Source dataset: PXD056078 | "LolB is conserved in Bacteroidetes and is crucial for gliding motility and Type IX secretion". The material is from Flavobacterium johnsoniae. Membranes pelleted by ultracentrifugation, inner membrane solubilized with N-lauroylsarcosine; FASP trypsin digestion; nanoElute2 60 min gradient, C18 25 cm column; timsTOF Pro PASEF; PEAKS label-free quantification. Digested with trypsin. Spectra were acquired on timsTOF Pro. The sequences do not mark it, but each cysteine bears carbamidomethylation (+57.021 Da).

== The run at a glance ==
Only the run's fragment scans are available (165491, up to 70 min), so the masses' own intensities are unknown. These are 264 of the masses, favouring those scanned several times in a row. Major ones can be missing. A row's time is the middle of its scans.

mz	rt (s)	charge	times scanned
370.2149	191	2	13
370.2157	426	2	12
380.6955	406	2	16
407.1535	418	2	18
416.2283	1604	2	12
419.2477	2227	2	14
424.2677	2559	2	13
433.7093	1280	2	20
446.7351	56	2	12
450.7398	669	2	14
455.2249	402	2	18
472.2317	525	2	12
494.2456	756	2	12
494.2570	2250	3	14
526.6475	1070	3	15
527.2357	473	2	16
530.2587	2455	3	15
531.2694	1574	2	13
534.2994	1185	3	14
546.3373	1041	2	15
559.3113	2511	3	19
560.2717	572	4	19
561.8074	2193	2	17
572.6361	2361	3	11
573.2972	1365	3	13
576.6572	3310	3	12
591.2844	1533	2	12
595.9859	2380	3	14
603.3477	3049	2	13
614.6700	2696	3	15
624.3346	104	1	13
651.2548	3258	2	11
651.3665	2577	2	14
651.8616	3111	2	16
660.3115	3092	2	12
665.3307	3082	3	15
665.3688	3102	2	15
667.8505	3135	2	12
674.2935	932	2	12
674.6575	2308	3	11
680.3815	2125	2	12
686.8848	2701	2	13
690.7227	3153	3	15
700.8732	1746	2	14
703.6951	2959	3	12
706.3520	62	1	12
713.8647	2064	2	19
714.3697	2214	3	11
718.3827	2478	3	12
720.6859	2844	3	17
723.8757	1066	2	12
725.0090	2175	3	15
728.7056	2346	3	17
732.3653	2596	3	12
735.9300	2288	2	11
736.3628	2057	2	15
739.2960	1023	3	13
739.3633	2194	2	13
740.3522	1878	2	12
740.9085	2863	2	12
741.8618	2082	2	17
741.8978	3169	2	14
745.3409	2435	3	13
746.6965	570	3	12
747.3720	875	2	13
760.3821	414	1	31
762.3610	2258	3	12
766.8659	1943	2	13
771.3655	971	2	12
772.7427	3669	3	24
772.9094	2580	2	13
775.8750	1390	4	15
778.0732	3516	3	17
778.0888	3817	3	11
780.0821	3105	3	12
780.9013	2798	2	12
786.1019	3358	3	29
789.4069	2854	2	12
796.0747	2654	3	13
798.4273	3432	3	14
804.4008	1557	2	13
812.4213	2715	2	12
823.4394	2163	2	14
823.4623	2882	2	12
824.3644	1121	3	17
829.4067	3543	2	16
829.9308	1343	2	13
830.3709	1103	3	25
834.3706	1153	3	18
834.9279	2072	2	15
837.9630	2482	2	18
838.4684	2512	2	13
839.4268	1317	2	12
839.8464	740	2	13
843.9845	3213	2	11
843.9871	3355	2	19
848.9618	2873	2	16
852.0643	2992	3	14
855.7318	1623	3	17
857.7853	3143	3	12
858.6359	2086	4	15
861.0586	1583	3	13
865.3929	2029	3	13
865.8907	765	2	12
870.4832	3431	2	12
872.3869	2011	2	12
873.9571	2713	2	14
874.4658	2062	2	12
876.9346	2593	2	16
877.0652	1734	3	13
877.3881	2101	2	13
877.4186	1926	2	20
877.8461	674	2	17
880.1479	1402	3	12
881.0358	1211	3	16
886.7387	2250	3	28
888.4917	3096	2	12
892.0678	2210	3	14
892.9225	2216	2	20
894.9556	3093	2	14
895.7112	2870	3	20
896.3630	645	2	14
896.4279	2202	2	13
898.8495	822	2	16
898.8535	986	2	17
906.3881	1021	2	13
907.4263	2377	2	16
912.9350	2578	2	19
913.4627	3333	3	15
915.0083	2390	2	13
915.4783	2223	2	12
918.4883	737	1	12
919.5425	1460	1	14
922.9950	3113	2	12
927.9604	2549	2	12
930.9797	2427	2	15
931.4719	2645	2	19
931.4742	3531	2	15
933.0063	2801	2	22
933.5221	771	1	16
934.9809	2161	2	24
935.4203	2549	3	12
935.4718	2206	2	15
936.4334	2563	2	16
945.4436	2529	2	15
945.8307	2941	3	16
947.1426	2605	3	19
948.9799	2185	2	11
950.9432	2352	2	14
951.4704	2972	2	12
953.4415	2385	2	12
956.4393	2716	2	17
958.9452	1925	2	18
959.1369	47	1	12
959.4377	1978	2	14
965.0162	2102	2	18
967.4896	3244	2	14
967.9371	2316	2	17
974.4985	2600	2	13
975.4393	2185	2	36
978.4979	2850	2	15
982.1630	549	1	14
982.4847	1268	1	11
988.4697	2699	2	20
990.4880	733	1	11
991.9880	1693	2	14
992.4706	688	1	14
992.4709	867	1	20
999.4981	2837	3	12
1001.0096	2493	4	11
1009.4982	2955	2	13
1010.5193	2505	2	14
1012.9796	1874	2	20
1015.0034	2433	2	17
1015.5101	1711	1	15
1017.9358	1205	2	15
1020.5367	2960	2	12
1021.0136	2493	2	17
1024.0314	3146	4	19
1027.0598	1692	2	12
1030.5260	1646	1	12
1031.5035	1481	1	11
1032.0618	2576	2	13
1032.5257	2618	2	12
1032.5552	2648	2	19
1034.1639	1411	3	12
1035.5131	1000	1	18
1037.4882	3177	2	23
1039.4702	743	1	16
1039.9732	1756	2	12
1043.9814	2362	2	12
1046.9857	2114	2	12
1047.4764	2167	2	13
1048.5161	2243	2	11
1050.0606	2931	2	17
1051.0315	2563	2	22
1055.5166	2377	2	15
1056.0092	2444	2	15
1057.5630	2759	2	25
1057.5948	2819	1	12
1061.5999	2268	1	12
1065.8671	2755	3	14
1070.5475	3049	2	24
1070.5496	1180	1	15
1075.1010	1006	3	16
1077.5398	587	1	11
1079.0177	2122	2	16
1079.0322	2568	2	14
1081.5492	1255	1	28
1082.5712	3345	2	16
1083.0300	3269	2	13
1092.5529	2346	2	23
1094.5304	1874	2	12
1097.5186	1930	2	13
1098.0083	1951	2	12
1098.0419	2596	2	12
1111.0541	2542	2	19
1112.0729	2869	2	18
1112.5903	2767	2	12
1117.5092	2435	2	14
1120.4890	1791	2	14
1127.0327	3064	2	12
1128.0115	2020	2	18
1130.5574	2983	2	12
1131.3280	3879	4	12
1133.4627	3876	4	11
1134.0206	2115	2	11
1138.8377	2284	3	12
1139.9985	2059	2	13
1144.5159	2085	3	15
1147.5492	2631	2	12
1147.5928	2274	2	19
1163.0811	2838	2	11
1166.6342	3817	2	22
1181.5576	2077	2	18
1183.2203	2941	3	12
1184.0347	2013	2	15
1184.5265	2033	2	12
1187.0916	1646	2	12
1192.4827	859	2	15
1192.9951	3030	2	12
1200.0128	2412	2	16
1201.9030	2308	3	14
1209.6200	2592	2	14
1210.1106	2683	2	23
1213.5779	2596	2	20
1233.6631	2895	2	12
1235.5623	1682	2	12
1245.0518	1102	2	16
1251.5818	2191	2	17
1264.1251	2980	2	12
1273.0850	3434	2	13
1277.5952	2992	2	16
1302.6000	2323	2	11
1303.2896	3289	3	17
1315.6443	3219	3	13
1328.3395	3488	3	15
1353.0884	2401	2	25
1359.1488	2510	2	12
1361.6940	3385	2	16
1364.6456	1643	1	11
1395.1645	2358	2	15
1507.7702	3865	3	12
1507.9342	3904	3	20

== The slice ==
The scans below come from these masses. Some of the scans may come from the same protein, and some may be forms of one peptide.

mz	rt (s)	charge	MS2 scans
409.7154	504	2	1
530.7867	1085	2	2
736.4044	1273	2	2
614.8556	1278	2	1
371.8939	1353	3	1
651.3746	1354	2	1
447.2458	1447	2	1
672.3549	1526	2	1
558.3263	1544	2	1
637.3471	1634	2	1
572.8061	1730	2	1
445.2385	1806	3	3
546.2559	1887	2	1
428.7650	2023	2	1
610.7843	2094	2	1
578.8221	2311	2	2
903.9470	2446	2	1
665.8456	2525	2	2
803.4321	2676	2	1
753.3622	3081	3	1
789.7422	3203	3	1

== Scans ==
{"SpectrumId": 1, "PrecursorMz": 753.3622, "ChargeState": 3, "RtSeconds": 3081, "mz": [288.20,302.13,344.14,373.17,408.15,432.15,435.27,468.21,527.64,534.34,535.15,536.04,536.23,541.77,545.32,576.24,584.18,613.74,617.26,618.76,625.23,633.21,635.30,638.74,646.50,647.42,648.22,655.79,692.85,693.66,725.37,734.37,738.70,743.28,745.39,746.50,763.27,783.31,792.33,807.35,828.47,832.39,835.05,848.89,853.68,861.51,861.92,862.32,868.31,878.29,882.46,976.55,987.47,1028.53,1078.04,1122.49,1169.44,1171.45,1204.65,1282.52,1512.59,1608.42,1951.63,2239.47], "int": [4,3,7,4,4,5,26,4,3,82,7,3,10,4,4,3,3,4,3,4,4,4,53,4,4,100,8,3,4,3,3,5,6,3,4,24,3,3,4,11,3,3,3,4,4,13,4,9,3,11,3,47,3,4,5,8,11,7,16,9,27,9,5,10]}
Potential peptides:
  KDEYVGDCSDIDDVIVFLR (confidence 99%)
Source protein: Topoisomerase-4 subunit A (SAMN05444388_105220, A0A1M5P390)
Fragment ions: 647.42 y5+ | 534.34 y4+ | 635.30 b5+ | 976.55 y8+ | 1512.59 b13+ | 435.27 y3+ | 746.50 y6+ | 1204.65 y10+ | 861.51 y7+ | 807.35 b7+ | 1169.44 b10+ | 536.23 b4+ | 1282.52 b11+ | 344.14 internal DID | 432.15 internal VGDC | 373.17 b3+ | 545.32 y9++ | 288.20 y2+ | 861.92 y15++

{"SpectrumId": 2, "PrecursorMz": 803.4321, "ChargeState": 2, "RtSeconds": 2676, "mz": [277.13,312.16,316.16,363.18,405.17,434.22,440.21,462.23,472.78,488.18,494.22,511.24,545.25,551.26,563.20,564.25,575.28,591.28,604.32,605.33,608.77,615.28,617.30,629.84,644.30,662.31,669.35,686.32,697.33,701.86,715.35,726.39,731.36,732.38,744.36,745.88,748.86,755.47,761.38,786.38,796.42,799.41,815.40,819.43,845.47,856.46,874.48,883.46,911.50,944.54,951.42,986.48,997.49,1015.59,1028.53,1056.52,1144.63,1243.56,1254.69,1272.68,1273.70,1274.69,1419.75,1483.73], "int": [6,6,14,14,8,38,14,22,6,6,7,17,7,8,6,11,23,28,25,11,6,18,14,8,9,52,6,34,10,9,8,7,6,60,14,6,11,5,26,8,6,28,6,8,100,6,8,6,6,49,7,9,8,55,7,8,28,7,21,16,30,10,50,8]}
Potential peptides:
  VSFQEAVIQGLATDK (confidence 99%)
Source protein: Threonine synthase (SAMN05444388_105320, A0A1M5PCB0)
Fragment ions: 845.47 y8+ | 732.38 y7+ | 1015.59 y10+ | 662.31 b6+ | 1419.75 y13+ | 944.54 y9+ | 434.22 y4+ | 591.28 b5+ | 1144.63 y11+ | 761.38 b7+ | 604.32 y6+ | 462.23 b4+ | 1254.69 y12-H2O+ | 1272.68 y12+ | 316.16 b3-H2O+ | 744.36 b7-NH3+ | 644.30 b6-H2O+ | 701.86 y13-NH3++ | 715.35 y7-NH3+ | 874.48 b8+ | 856.46 b8-H2O+ | 472.78 y9++

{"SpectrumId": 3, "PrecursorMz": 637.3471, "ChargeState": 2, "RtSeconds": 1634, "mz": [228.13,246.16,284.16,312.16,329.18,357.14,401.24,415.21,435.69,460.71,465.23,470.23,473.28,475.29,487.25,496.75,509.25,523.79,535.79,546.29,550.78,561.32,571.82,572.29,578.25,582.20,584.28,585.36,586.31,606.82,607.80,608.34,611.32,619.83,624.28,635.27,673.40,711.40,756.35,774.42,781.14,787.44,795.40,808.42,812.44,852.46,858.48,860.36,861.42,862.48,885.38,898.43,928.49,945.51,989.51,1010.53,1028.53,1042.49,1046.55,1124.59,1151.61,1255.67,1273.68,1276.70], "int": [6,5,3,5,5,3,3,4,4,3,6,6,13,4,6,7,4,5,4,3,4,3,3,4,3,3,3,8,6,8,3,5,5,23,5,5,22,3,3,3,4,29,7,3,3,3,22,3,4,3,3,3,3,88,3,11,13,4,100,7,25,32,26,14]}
Potential peptides:
  NLTSANSINIAR (confidence 99%)
Source protein: Threonine synthase (SAMN05444388_105320, A0A1M5PCB0)
Fragment ions: 1046.55 y10+ | 945.51 y9+ | 787.44 y7+ | 1273.68 precursor+ | 858.48 y8+ | 673.40 y6+ | 1028.53 b10+ | 473.28 y4+ | 1010.53 b10-H2O+ | 487.25 b5+ | 228.13 b2+ | 470.23 b5-NH3+ | 329.18 b3+ | 312.16 b3-NH3+ | 523.79 y10++ | 246.16 y2+ | 928.49 y9-NH3+ | 584.28 b6-NH3+ | 898.43 b9-NH3+ | 571.82 y11-NH3++

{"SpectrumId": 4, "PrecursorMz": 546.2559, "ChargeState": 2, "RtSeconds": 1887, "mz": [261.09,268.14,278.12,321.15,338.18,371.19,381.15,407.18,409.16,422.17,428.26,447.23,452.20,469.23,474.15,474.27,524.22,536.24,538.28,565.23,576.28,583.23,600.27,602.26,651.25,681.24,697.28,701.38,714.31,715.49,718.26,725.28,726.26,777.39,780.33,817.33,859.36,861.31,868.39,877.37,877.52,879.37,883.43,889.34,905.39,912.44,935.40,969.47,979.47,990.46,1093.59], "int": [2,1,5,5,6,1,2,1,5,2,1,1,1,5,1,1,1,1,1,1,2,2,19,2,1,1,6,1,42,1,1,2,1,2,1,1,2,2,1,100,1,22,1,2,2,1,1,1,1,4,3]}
Potential peptides:
  TIYNMMYR (confidence 99%)
Source protein: Topoisomerase-4 subunit A (SAMN05444388_105220, A0A1M5P390)
Fragment ions: 877.37 y6+ | 714.31 y5+ | 600.27 y4+ | 697.28 y5-NH3+ | 338.18 y2+ | 469.23 y3+ | 278.12 internal YN | 409.16 internal YNM | 321.15 y2-NH3+ | 990.46 y7+ | 583.23 y4-NH3+ | 452.20 y3-NH3+

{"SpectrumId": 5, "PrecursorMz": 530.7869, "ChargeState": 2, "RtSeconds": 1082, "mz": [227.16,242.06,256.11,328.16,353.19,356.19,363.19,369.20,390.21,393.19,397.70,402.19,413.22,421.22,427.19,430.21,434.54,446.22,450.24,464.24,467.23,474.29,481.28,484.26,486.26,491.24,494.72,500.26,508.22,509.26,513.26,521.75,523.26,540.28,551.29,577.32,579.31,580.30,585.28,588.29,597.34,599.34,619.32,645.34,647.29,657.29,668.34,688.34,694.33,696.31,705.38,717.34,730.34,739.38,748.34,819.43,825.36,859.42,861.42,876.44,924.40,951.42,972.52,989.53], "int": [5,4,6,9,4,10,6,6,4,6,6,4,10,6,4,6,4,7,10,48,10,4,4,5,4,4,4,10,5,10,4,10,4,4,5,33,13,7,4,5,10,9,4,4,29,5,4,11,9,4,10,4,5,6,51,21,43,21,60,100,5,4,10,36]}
Potential peptides:
  ALGNQLTTDK (confidence 99%)
Source protein: Topoisomerase-4 subunit A (SAMN05444388_105220, A0A1M5P390)
Fragment ions: 876.44 y8+ | 464.24 y4+ | 989.53 y9+ | 577.32 y5+ | 859.42 y8-NH3+ | 819.43 y7+ | 705.38 y6+ | 597.34 b6+ | 356.19 b4+ | 972.52 y9-NH3+ | 467.23 b5-NH3+ | 363.19 y3+ | 430.21 y8-NH3++ | 484.26 b5+ | 353.19 y6++ | 486.26 y9-H2O++

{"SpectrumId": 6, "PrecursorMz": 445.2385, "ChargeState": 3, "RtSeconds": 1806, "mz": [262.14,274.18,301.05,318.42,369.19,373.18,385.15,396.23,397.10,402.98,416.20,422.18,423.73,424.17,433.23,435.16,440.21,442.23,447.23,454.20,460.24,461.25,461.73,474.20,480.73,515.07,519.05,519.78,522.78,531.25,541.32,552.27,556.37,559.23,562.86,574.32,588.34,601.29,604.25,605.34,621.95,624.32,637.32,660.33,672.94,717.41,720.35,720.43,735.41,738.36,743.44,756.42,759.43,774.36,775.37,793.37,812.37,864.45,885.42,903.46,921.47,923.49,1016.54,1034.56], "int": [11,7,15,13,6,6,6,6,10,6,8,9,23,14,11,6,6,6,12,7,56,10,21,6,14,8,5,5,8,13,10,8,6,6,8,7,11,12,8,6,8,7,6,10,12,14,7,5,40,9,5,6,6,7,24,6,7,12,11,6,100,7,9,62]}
Potential peptides:
  GELLGEFKPTDK (confidence 99%)
Source protein: Topoisomerase-4 subunit A (SAMN05444388_105220, A0A1M5P390)
Fragment ions: 921.47 y8+ | 1034.56 y9+ | 460.24 y4+ | 735.41 y6+ | 423.73 y7-H2O++ | 447.23 internal LGEF | 864.45 y7+ | 262.14 y2+ | 588.34 y5+ | 1016.54 y9-H2O+ | 574.32 y10++ | 442.23 y4-H2O+ | 903.46 y8-H2O+

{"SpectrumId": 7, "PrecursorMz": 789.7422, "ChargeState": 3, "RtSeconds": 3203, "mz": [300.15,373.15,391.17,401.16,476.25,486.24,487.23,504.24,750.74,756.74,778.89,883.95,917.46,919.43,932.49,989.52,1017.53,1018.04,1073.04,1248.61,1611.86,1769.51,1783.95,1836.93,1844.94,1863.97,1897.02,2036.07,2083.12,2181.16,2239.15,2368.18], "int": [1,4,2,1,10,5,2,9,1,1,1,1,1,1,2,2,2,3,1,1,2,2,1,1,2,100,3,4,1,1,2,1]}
Potential peptides:
  EGFGLPPIEAMSFGKPTFLSNK (confidence 90%)
Source protein: Glycosyltransferase involved in cell wall bisynthesis (SAMN05444388_105262, A0A1M5P7C7)
Fragment ions: 1863.97 y17+ | 476.25 a5+ | 504.24 b5+ | 486.24 b5-H2O+ | 373.15 b4-H2O+ | 1018.04 y19++ isotope | 391.17 b4+ | 932.49 y17++ | 1017.53 y19++ | 883.95 y16++ | 2181.16 y20+ | 778.89 y14++

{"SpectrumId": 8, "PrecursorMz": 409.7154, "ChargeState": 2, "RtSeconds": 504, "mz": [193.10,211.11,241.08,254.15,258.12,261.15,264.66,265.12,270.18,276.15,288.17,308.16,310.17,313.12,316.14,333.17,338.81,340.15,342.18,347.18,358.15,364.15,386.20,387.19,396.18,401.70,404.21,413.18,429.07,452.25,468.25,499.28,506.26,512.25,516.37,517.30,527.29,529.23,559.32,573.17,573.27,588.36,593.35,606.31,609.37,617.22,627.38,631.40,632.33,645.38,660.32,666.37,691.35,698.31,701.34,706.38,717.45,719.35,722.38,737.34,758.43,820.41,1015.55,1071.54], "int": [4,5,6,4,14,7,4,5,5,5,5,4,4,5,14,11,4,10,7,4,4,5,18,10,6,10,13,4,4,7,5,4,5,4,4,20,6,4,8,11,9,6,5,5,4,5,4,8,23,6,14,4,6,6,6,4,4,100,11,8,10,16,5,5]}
Potential peptides:
  VSDIQEK (confidence 99%)
Source protein: Threonine synthase (SAMN05444388_105320, A0A1M5PCB0)
Fragment ions: 719.35 y6+ | 517.30 y4+ | 404.21 y3+ | 387.19 y3-NH3+ | 701.34 y6-H2O+ | 276.15 y2+

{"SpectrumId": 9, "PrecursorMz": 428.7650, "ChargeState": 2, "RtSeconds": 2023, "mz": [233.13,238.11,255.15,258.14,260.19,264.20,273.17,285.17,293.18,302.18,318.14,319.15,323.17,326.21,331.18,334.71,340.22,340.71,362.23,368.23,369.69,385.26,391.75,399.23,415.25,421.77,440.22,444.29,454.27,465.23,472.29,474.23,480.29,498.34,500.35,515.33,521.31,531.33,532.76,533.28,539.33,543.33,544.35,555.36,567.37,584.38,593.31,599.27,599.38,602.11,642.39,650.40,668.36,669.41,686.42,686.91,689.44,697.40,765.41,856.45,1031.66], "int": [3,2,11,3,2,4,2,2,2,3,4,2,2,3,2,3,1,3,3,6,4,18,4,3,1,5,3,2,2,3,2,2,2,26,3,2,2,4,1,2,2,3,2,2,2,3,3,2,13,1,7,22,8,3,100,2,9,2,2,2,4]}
Potential peptides:
  GISTLLPR (confidence 98%)
Source protein: Topoisomerase-4 subunit A (SAMN05444388_105220, A0A1M5P390)
Fragment ions: 686.42 y6+ | 498.34 y4+ | 385.26 y3+ | 599.38 y5+ | 255.15 y2-NH3+ | 368.23 y3-NH3+ | 258.14 b3+ | 334.71 y6-H2O++ | 454.27 b5-H2O+ | 415.25 internal ISTL

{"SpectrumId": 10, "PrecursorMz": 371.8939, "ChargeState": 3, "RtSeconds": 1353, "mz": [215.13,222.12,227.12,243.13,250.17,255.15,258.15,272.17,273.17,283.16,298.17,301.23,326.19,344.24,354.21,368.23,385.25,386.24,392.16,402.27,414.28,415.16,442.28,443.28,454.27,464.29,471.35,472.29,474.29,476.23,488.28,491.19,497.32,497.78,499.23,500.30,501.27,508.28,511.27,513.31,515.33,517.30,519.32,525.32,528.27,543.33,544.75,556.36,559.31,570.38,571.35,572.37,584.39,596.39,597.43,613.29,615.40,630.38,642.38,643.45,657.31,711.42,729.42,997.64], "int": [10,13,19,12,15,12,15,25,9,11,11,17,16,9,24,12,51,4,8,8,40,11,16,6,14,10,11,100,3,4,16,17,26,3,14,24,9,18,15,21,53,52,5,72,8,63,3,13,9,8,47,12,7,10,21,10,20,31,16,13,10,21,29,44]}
Potential peptides:
  EKGISTLLPR (confidence 75%)
Source protein: Topoisomerase-4 subunit A (SAMN05444388_105220, A0A1M5P390), if the peptide is right
Fragment ions: 385.25 y3+ | 729.42 b7+ | 272.17 y2+ | 258.15 b2+ | 368.23 y3-NH3+ | 255.15 y2-NH3+

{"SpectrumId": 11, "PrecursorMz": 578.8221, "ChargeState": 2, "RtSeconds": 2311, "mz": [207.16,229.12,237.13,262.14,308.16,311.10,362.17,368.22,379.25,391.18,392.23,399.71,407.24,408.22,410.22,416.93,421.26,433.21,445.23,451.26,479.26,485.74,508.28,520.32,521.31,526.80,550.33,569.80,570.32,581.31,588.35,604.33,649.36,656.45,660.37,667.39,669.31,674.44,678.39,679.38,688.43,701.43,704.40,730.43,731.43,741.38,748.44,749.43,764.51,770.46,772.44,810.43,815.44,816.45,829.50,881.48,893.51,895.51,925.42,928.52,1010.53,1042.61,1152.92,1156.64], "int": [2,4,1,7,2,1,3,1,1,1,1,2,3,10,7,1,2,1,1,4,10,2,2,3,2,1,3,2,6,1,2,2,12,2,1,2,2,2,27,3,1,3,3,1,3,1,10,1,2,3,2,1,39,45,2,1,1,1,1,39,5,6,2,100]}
Potential peptides:
  DIIHVAVFDK (confidence 99%)
Source protein: Topoisomerase-4 subunit A (SAMN05444388_105220, A0A1M5P390)
Fragment ions: 1156.64 precursor+ | 928.52 y8+ | 815.44 y7+ | 678.39 y6+ | 649.36 b6+ | 748.44 b7+ | 408.22 y7++ | 479.26 b4+ | 262.14 y2+ | 570.32 precursor-NH3++ | 1010.53 b9+ | 229.12 b2+ | 362.17 internal VFD | 508.28 y4+ | 399.71 y7-NH3++ | 521.31 y9++ | 730.43 b7-H2O+ | 895.51 b8+ | 433.21 internal AVFD | 660.37 y6-H2O+

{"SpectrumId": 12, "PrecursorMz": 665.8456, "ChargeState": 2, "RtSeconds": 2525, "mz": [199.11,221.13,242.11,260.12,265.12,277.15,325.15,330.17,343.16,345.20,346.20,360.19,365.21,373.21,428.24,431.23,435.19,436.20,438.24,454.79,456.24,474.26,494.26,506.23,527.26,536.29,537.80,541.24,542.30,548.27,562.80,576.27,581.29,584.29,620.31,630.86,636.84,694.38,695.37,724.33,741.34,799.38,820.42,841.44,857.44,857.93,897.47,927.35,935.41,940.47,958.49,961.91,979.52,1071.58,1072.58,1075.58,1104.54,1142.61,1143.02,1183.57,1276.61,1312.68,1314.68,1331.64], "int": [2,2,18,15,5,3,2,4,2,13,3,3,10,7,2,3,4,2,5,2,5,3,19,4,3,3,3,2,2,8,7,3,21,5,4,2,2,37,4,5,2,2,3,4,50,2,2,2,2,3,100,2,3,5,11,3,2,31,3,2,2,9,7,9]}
Potential peptides:
  STAITYISEFAK (confidence 99%)
Source protein: Glycosyltransferase involved in cell wall bisynthesis (SAMN05444388_105262, A0A1M5P7C7)
Fragment ions: 958.49 y8+ | 857.44 y7+ | 694.38 y6+ | 1142.61 y10+ | 581.29 y5+ | 494.26 y4+ | 242.11 b3-H2O+ | 260.12 b3+ | 365.21 y3+ | 562.80 y10-H2O++ | 373.21 b4+ | 456.24 b5-H2O+ | 265.12 internal TY | 1071.58 y9+ | 435.19 internal SEFA | 330.17 internal ISE | 474.26 b5+ | 536.29 y9++ | 277.15 internal YI | 940.47 y8-H2O+

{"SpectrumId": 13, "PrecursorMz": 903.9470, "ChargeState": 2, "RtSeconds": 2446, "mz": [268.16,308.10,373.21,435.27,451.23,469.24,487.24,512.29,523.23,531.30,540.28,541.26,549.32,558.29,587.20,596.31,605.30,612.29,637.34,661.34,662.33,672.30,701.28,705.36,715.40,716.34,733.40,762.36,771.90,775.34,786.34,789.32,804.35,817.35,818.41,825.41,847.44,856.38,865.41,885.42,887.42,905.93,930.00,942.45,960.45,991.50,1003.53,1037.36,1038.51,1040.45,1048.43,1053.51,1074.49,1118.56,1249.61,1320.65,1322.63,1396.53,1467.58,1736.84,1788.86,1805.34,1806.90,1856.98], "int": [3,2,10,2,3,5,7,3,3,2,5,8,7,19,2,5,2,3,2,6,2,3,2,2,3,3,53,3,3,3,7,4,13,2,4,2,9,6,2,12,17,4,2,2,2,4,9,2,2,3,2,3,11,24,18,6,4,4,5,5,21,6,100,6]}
Potential peptides:
  ATISNAMDVGNPSNFIR (confidence 99%)
Source protein: Threonine synthase (SAMN05444388_105320, A0A1M5PCB0)
Fragment ions: 733.40 y6+ | 1118.56 y10+ | 558.29 b6+ | 1249.61 y11+ | 887.42 y8-NH3+ | 804.35 b8+ | 885.42 b9-H2O+ | 1074.49 b11+ | 373.21 b4+ | 1003.53 y9+ | 847.44 y7+ | 541.26 b6-NH3+ | 549.32 y4+ | 487.24 b5+ | 786.34 b8-H2O+ | 1320.65 y12+ | 469.24 b5-H2O+ | 540.28 b6-H2O+ | 268.16 b3-H2O+ | 715.40 y6-H2O+ | 672.30 b7-NH3+ | 435.27 y3+ | 960.45 b10+ | 531.30 y4-H2O+ | 942.45 b10-H2O+

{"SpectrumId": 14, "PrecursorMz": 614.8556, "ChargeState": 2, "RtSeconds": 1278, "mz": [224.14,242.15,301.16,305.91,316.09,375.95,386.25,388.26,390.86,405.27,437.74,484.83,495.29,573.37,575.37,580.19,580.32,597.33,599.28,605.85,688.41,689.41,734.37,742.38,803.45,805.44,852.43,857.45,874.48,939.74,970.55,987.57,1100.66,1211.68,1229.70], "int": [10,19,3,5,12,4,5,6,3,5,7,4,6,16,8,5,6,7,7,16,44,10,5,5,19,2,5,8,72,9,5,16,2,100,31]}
Potential peptides:
  QLIADNGLTKR (confidence 99%)
Source protein: Glycosyltransferase involved in cell wall bisynthesis (SAMN05444388_105262, A0A1M5P7C7)
Fragment ions: 874.48 y8+ | 688.41 y6+ | 242.15 b2+ | 803.45 y7+ | 605.85 precursor-H2O++ | 987.57 y9+ | 224.14 b2-H2O+ | 857.45 y8-NH3+ | 437.74 y8++ | 970.55 y9-NH3+ | 386.25 y3-H2O+ | 1100.66 y10+

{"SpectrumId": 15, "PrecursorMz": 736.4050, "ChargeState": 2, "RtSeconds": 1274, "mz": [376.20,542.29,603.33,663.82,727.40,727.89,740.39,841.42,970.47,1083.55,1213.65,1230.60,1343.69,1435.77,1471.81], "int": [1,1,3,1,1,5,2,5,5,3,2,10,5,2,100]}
Potential peptides:
  KIFLETHNISNR (confidence 99%)
Source protein: Glycosyltransferase involved in cell wall bisynthesis (SAMN05444388_105262, A0A1M5P7C7)
Fragment ions: 1471.81 precursor+ | 1230.60 y10+ | 841.42 y7+ | 727.89 precursor-NH3++ | 1343.69 y11+ | 970.47 y8+ | 1083.55 y9+ | 740.39 y6+ | 727.40 precursor-H2O++ | 376.20 y3+

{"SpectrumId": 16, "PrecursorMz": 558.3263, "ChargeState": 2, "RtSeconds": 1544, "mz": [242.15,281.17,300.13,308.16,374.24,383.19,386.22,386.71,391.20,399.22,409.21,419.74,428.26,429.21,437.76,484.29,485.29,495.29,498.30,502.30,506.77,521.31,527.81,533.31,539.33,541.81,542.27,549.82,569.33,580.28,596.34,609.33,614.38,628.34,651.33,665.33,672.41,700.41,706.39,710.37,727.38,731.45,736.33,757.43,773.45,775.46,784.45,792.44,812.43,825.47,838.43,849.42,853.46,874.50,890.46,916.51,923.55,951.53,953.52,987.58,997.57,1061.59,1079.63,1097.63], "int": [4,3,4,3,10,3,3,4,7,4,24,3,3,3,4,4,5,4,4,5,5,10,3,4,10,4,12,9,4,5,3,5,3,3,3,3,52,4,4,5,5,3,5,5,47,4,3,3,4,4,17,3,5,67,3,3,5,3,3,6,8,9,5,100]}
Potential peptides:
  QLTTLGQNIK (confidence 99%)
Source protein: Threonine synthase (SAMN05444388_105320, A0A1M5PCB0)
Fragment ions: 874.50 y8+ | 672.41 y6+ | 773.45 y7+ | 838.43 b8-H2O+ | 539.33 b5-H2O+ | 374.24 y3+ | 549.82 precursor-NH3++ | 987.58 y9+ | 485.29 y9-H2O++ | 502.30 y4+ | 437.76 y8++ | 484.29 y4-H2O+ | 951.53 b9-H2O+ | 596.34 b6-H2O+

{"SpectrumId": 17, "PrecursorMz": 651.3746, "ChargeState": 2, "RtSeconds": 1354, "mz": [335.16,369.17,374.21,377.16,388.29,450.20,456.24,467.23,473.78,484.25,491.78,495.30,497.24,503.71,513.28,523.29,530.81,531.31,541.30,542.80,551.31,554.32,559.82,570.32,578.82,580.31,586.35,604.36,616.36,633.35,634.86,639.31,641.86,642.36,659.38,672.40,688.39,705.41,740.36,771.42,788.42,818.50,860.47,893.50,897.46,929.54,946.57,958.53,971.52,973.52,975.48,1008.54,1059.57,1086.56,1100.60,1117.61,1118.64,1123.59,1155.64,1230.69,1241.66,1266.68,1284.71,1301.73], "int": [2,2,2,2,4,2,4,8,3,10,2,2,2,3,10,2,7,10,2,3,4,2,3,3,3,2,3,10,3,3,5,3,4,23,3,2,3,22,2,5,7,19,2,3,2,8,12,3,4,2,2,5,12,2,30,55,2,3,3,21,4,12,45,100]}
Against scan 5, this peptide measures about 241.18 Da heavier. Recurring here: scan 5's b5+. Shifted by that mass, divided by the ion's charge: that scan's y3+ to 604.36 (y5+ here), y4+ to 705.41 (y6+ here), y5+ to 818.50 (y7+ here), y6+ to 946.57 (y8+ here), y6++ to 473.78 (y8++ here).
Potential peptides:
  ALGNQLTTDKLK (confidence 99%)
Source protein: Topoisomerase-4 subunit A (SAMN05444388_105220, A0A1M5P390)
Fragment ions: 1117.61 y10+ | 1100.60 y10-NH3+ | 642.36 precursor-H2O++ | 705.41 y6+ | 1230.69 y11+ | 818.50 y7+ | 946.57 y8+ | 484.25 b5+ | 604.36 y5+ | 467.23 b5-NH3+ | 929.54 y8-NH3+ | 530.81 y9++ | 388.29 y3+ | 688.39 y6-NH3+ | 473.78 y8++ | 1155.64 b11+ | 586.35 y5-H2O+ | 580.31 b6-NH3+

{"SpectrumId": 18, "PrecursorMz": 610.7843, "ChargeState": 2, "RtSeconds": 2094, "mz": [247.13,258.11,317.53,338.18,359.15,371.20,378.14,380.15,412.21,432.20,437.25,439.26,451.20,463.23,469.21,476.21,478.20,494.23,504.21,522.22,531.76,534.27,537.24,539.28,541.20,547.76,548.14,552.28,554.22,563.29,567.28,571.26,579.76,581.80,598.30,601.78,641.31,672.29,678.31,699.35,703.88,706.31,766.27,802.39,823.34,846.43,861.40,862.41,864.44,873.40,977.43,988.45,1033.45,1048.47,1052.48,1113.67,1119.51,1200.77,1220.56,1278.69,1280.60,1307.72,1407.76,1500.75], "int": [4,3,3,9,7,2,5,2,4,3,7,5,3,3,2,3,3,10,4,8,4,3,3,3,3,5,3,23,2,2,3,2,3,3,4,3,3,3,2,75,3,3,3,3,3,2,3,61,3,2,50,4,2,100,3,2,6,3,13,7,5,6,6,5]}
Potential peptides:
  TAADYFDVYR (confidence 99%)
Source protein: Glycosyltransferase involved in cell wall bisynthesis (SAMN05444388_105262, A0A1M5P7C7)
Fragment ions: 1048.47 y8+ | 699.35 y5+ | 862.41 y6+ | 977.43 y7+ | 552.28 y4+ | 1220.56 precursor+ | 494.23 a5+ | 338.18 y2+ | 522.22 b5+ | 359.15 b4+ | 437.25 y3+ | 1119.51 y9+ | 504.21 b5-H2O+ | 601.78 precursor-H2O++ | 534.27 y4-H2O+ | 258.11 internal AAD

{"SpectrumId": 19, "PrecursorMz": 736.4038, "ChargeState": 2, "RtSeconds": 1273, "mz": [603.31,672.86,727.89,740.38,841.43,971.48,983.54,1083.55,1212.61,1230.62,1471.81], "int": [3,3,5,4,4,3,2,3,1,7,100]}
Same precursor as scan 15 and at about the same time. Shared peaks include that scan's y6+, y7+, y9+ and y10+.
Potential peptides:
  KIFLETHNISNR (confidence 99%)
Source protein: Glycosyltransferase involved in cell wall bisynthesis (SAMN05444388_105262, A0A1M5P7C7)
Fragment ions: 1471.81 precursor+ | 1230.62 y10+ | 727.89 precursor-NH3++ | 841.43 y7+ | 740.38 y6+ | 603.31 y5+ | 1083.55 y9+ | 983.54 b8+ | 1212.61 y10-H2O+

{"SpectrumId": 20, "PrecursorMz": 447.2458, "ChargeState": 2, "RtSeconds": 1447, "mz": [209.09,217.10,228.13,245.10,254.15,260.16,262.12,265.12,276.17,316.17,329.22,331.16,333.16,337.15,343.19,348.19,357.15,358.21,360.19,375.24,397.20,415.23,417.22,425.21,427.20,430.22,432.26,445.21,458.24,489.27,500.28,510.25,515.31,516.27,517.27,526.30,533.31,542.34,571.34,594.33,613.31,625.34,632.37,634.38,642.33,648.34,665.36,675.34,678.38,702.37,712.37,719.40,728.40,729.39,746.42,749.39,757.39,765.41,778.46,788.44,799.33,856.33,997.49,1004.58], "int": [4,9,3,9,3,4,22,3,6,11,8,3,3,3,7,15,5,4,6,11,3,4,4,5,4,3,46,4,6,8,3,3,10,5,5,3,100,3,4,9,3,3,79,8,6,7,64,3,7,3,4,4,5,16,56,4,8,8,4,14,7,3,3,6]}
Potential peptides:
  FNVTGVTR (confidence 99%)
Source protein: Topoisomerase-4 subunit A (SAMN05444388_105220, A0A1M5P390)
Fragment ions: 533.31 y5+ | 632.37 y6+ | 746.42 y7+ | 432.26 y4+ | 262.12 b2+ | 729.39 y7-NH3+ | 375.24 y3+ | 276.17 y2+ | 516.27 y5-NH3+ | 728.40 y7-H2O+ | 445.21 b4-NH3+ | 415.23 y4-NH3+

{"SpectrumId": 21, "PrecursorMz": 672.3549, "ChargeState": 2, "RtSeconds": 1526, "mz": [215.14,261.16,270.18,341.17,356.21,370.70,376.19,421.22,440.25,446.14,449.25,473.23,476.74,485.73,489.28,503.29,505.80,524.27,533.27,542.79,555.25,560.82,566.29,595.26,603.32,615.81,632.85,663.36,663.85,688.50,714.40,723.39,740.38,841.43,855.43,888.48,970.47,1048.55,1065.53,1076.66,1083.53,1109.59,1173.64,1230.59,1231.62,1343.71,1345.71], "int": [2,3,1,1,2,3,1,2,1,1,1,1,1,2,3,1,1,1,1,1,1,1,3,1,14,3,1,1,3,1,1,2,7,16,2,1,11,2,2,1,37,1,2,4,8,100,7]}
Relative to scan 19, this peptide measures about 128.10 Da lighter. Shared peaks include scan 19's y5+, y6+, y7+ and y9+. Shifted by that mass: scan 19's b8+ to 855.43 (b7+ here).
Potential peptides:
  IFLETHNISNR (confidence 99%)
Source protein: Glycosyltransferase involved in cell wall bisynthesis (SAMN05444388_105262, A0A1M5P7C7)
Fragment ions: 1343.71 precursor+ | 1083.53 y9+ | 841.43 y7+ | 603.32 y5+ | 970.47 y8+ | 740.38 y6+ | 261.16 b2+ | 370.70 y6++ | 615.81 y10++ | 489.28 y4+ | 663.85 precursor-NH3++ | 485.73 y8++ | 421.22 y7++ | 855.43 b7+ | 723.39 b6-H2O+ | 1065.53 y9-H2O+ | 376.19 y3+ | 533.27 y9-H2O++ | 503.29 b4+ | 476.74 y8-H2O++ | 663.36 precursor-H2O++

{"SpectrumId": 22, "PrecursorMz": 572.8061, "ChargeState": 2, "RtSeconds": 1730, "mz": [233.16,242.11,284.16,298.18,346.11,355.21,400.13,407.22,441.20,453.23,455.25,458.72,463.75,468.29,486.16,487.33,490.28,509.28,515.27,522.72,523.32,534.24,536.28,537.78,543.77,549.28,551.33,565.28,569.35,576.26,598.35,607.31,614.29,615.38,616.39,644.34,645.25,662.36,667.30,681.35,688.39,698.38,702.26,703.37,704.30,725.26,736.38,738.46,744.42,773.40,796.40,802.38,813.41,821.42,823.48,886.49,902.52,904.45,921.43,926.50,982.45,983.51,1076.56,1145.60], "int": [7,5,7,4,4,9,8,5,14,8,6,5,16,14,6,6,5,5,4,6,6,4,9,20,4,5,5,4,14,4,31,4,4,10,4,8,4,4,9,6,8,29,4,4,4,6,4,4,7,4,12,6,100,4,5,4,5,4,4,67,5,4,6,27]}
Potential peptides:
  AFLDETLAHK (confidence 99%)
Source protein: Threonine synthase (SAMN05444388_105320, A0A1M5PCB0)
Fragment ions: 813.41 y7+ | 926.50 y8+ | 698.38 y6+ | 463.75 y8++ | 468.29 y4+ | 355.21 y3+ | 681.35 y6-NH3+ | 407.22 y7++ | 551.33 y5-H2O+ | 576.26 b5+

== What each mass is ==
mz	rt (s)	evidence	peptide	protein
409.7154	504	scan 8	VSDIQEK	Threonine synthase (A0A1M5PCB0)
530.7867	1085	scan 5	ALGNQLTTDK	Topoisomerase-4 subunit A (A0A1M5P390)
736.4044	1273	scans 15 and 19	KIFLETHNISNR	Glycosyltransferase involved in cell wall bisynthesis (A0A1M5P7C7)
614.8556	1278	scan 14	QLIADNGLTKR	Glycosyltransferase involved in cell wall bisynthesis (A0A1M5P7C7)
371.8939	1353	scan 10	EKGISTLLPR (uncertain)	Topoisomerase-4 subunit A (A0A1M5P390), if the peptide is right
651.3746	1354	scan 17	ALGNQLTTDKLK	Topoisomerase-4 subunit A (A0A1M5P390)
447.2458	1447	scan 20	FNVTGVTR	Topoisomerase-4 subunit A (A0A1M5P390)
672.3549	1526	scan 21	IFLETHNISNR	Glycosyltransferase involved in cell wall bisynthesis (A0A1M5P7C7)
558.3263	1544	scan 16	QLTTLGQNIK	Threonine synthase (A0A1M5PCB0)
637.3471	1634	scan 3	NLTSANSINIAR	Threonine synthase (A0A1M5PCB0)
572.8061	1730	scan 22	AFLDETLAHK	Threonine synthase (A0A1M5PCB0)
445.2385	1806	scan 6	GELLGEFKPTDK	Topoisomerase-4 subunit A (A0A1M5P390)
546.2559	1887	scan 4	TIYNMMYR	Topoisomerase-4 subunit A (A0A1M5P390)
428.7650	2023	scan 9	GISTLLPR	Topoisomerase-4 subunit A (A0A1M5P390)
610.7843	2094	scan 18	TAADYFDVYR	Glycosyltransferase involved in cell wall bisynthesis (A0A1M5P7C7)
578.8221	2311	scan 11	DIIHVAVFDK	Topoisomerase-4 subunit A (A0A1M5P390)
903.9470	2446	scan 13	ATISNAMDVGNPSNFIR	Threonine synthase (A0A1M5PCB0)
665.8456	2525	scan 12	STAITYISEFAK	Glycosyltransferase involved in cell wall bisynthesis (A0A1M5P7C7)
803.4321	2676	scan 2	VSFQEAVIQGLATDK	Threonine synthase (A0A1M5PCB0)
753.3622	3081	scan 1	KDEYVGDCSDIDDVIVFLR	Topoisomerase-4 subunit A (A0A1M5P390)
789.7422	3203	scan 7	EGFGLPPIEAMSFGKPTFLSNK	Glycosyltransferase involved in cell wall bisynthesis (A0A1M5P7C7)

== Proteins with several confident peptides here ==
- Scans 1, 4, 5, 6, 9, 11, 17 and 20: 8 peptides of Topoisomerase-4 subunit A (SAMN05444388_105220, A0A1M5P390). These scans cover residues 548-566, 584-593, 598-605, 617-624, 701-708, 725-736 and 851-862 of its 906 residues. Scan 10 may belong here too.
- Scans 2, 3, 8, 13, 16 and 22: 6 peptides of Threonine synthase (SAMN05444388_105320, A0A1M5PCB0). These scans cover residues 13-27, 165-181, 199-220 and 296-312 of its 429 residues.
- Scans 7, 12, 14, 15, 18, 19 and 21: 6 peptides of Glycosyltransferase involved in cell wall bisynthesis (SAMN05444388_105262, A0A1M5P7C7). These scans cover residues 4-15, 130-141, 227-237, 266-287 and 343-352 of its 356 residues.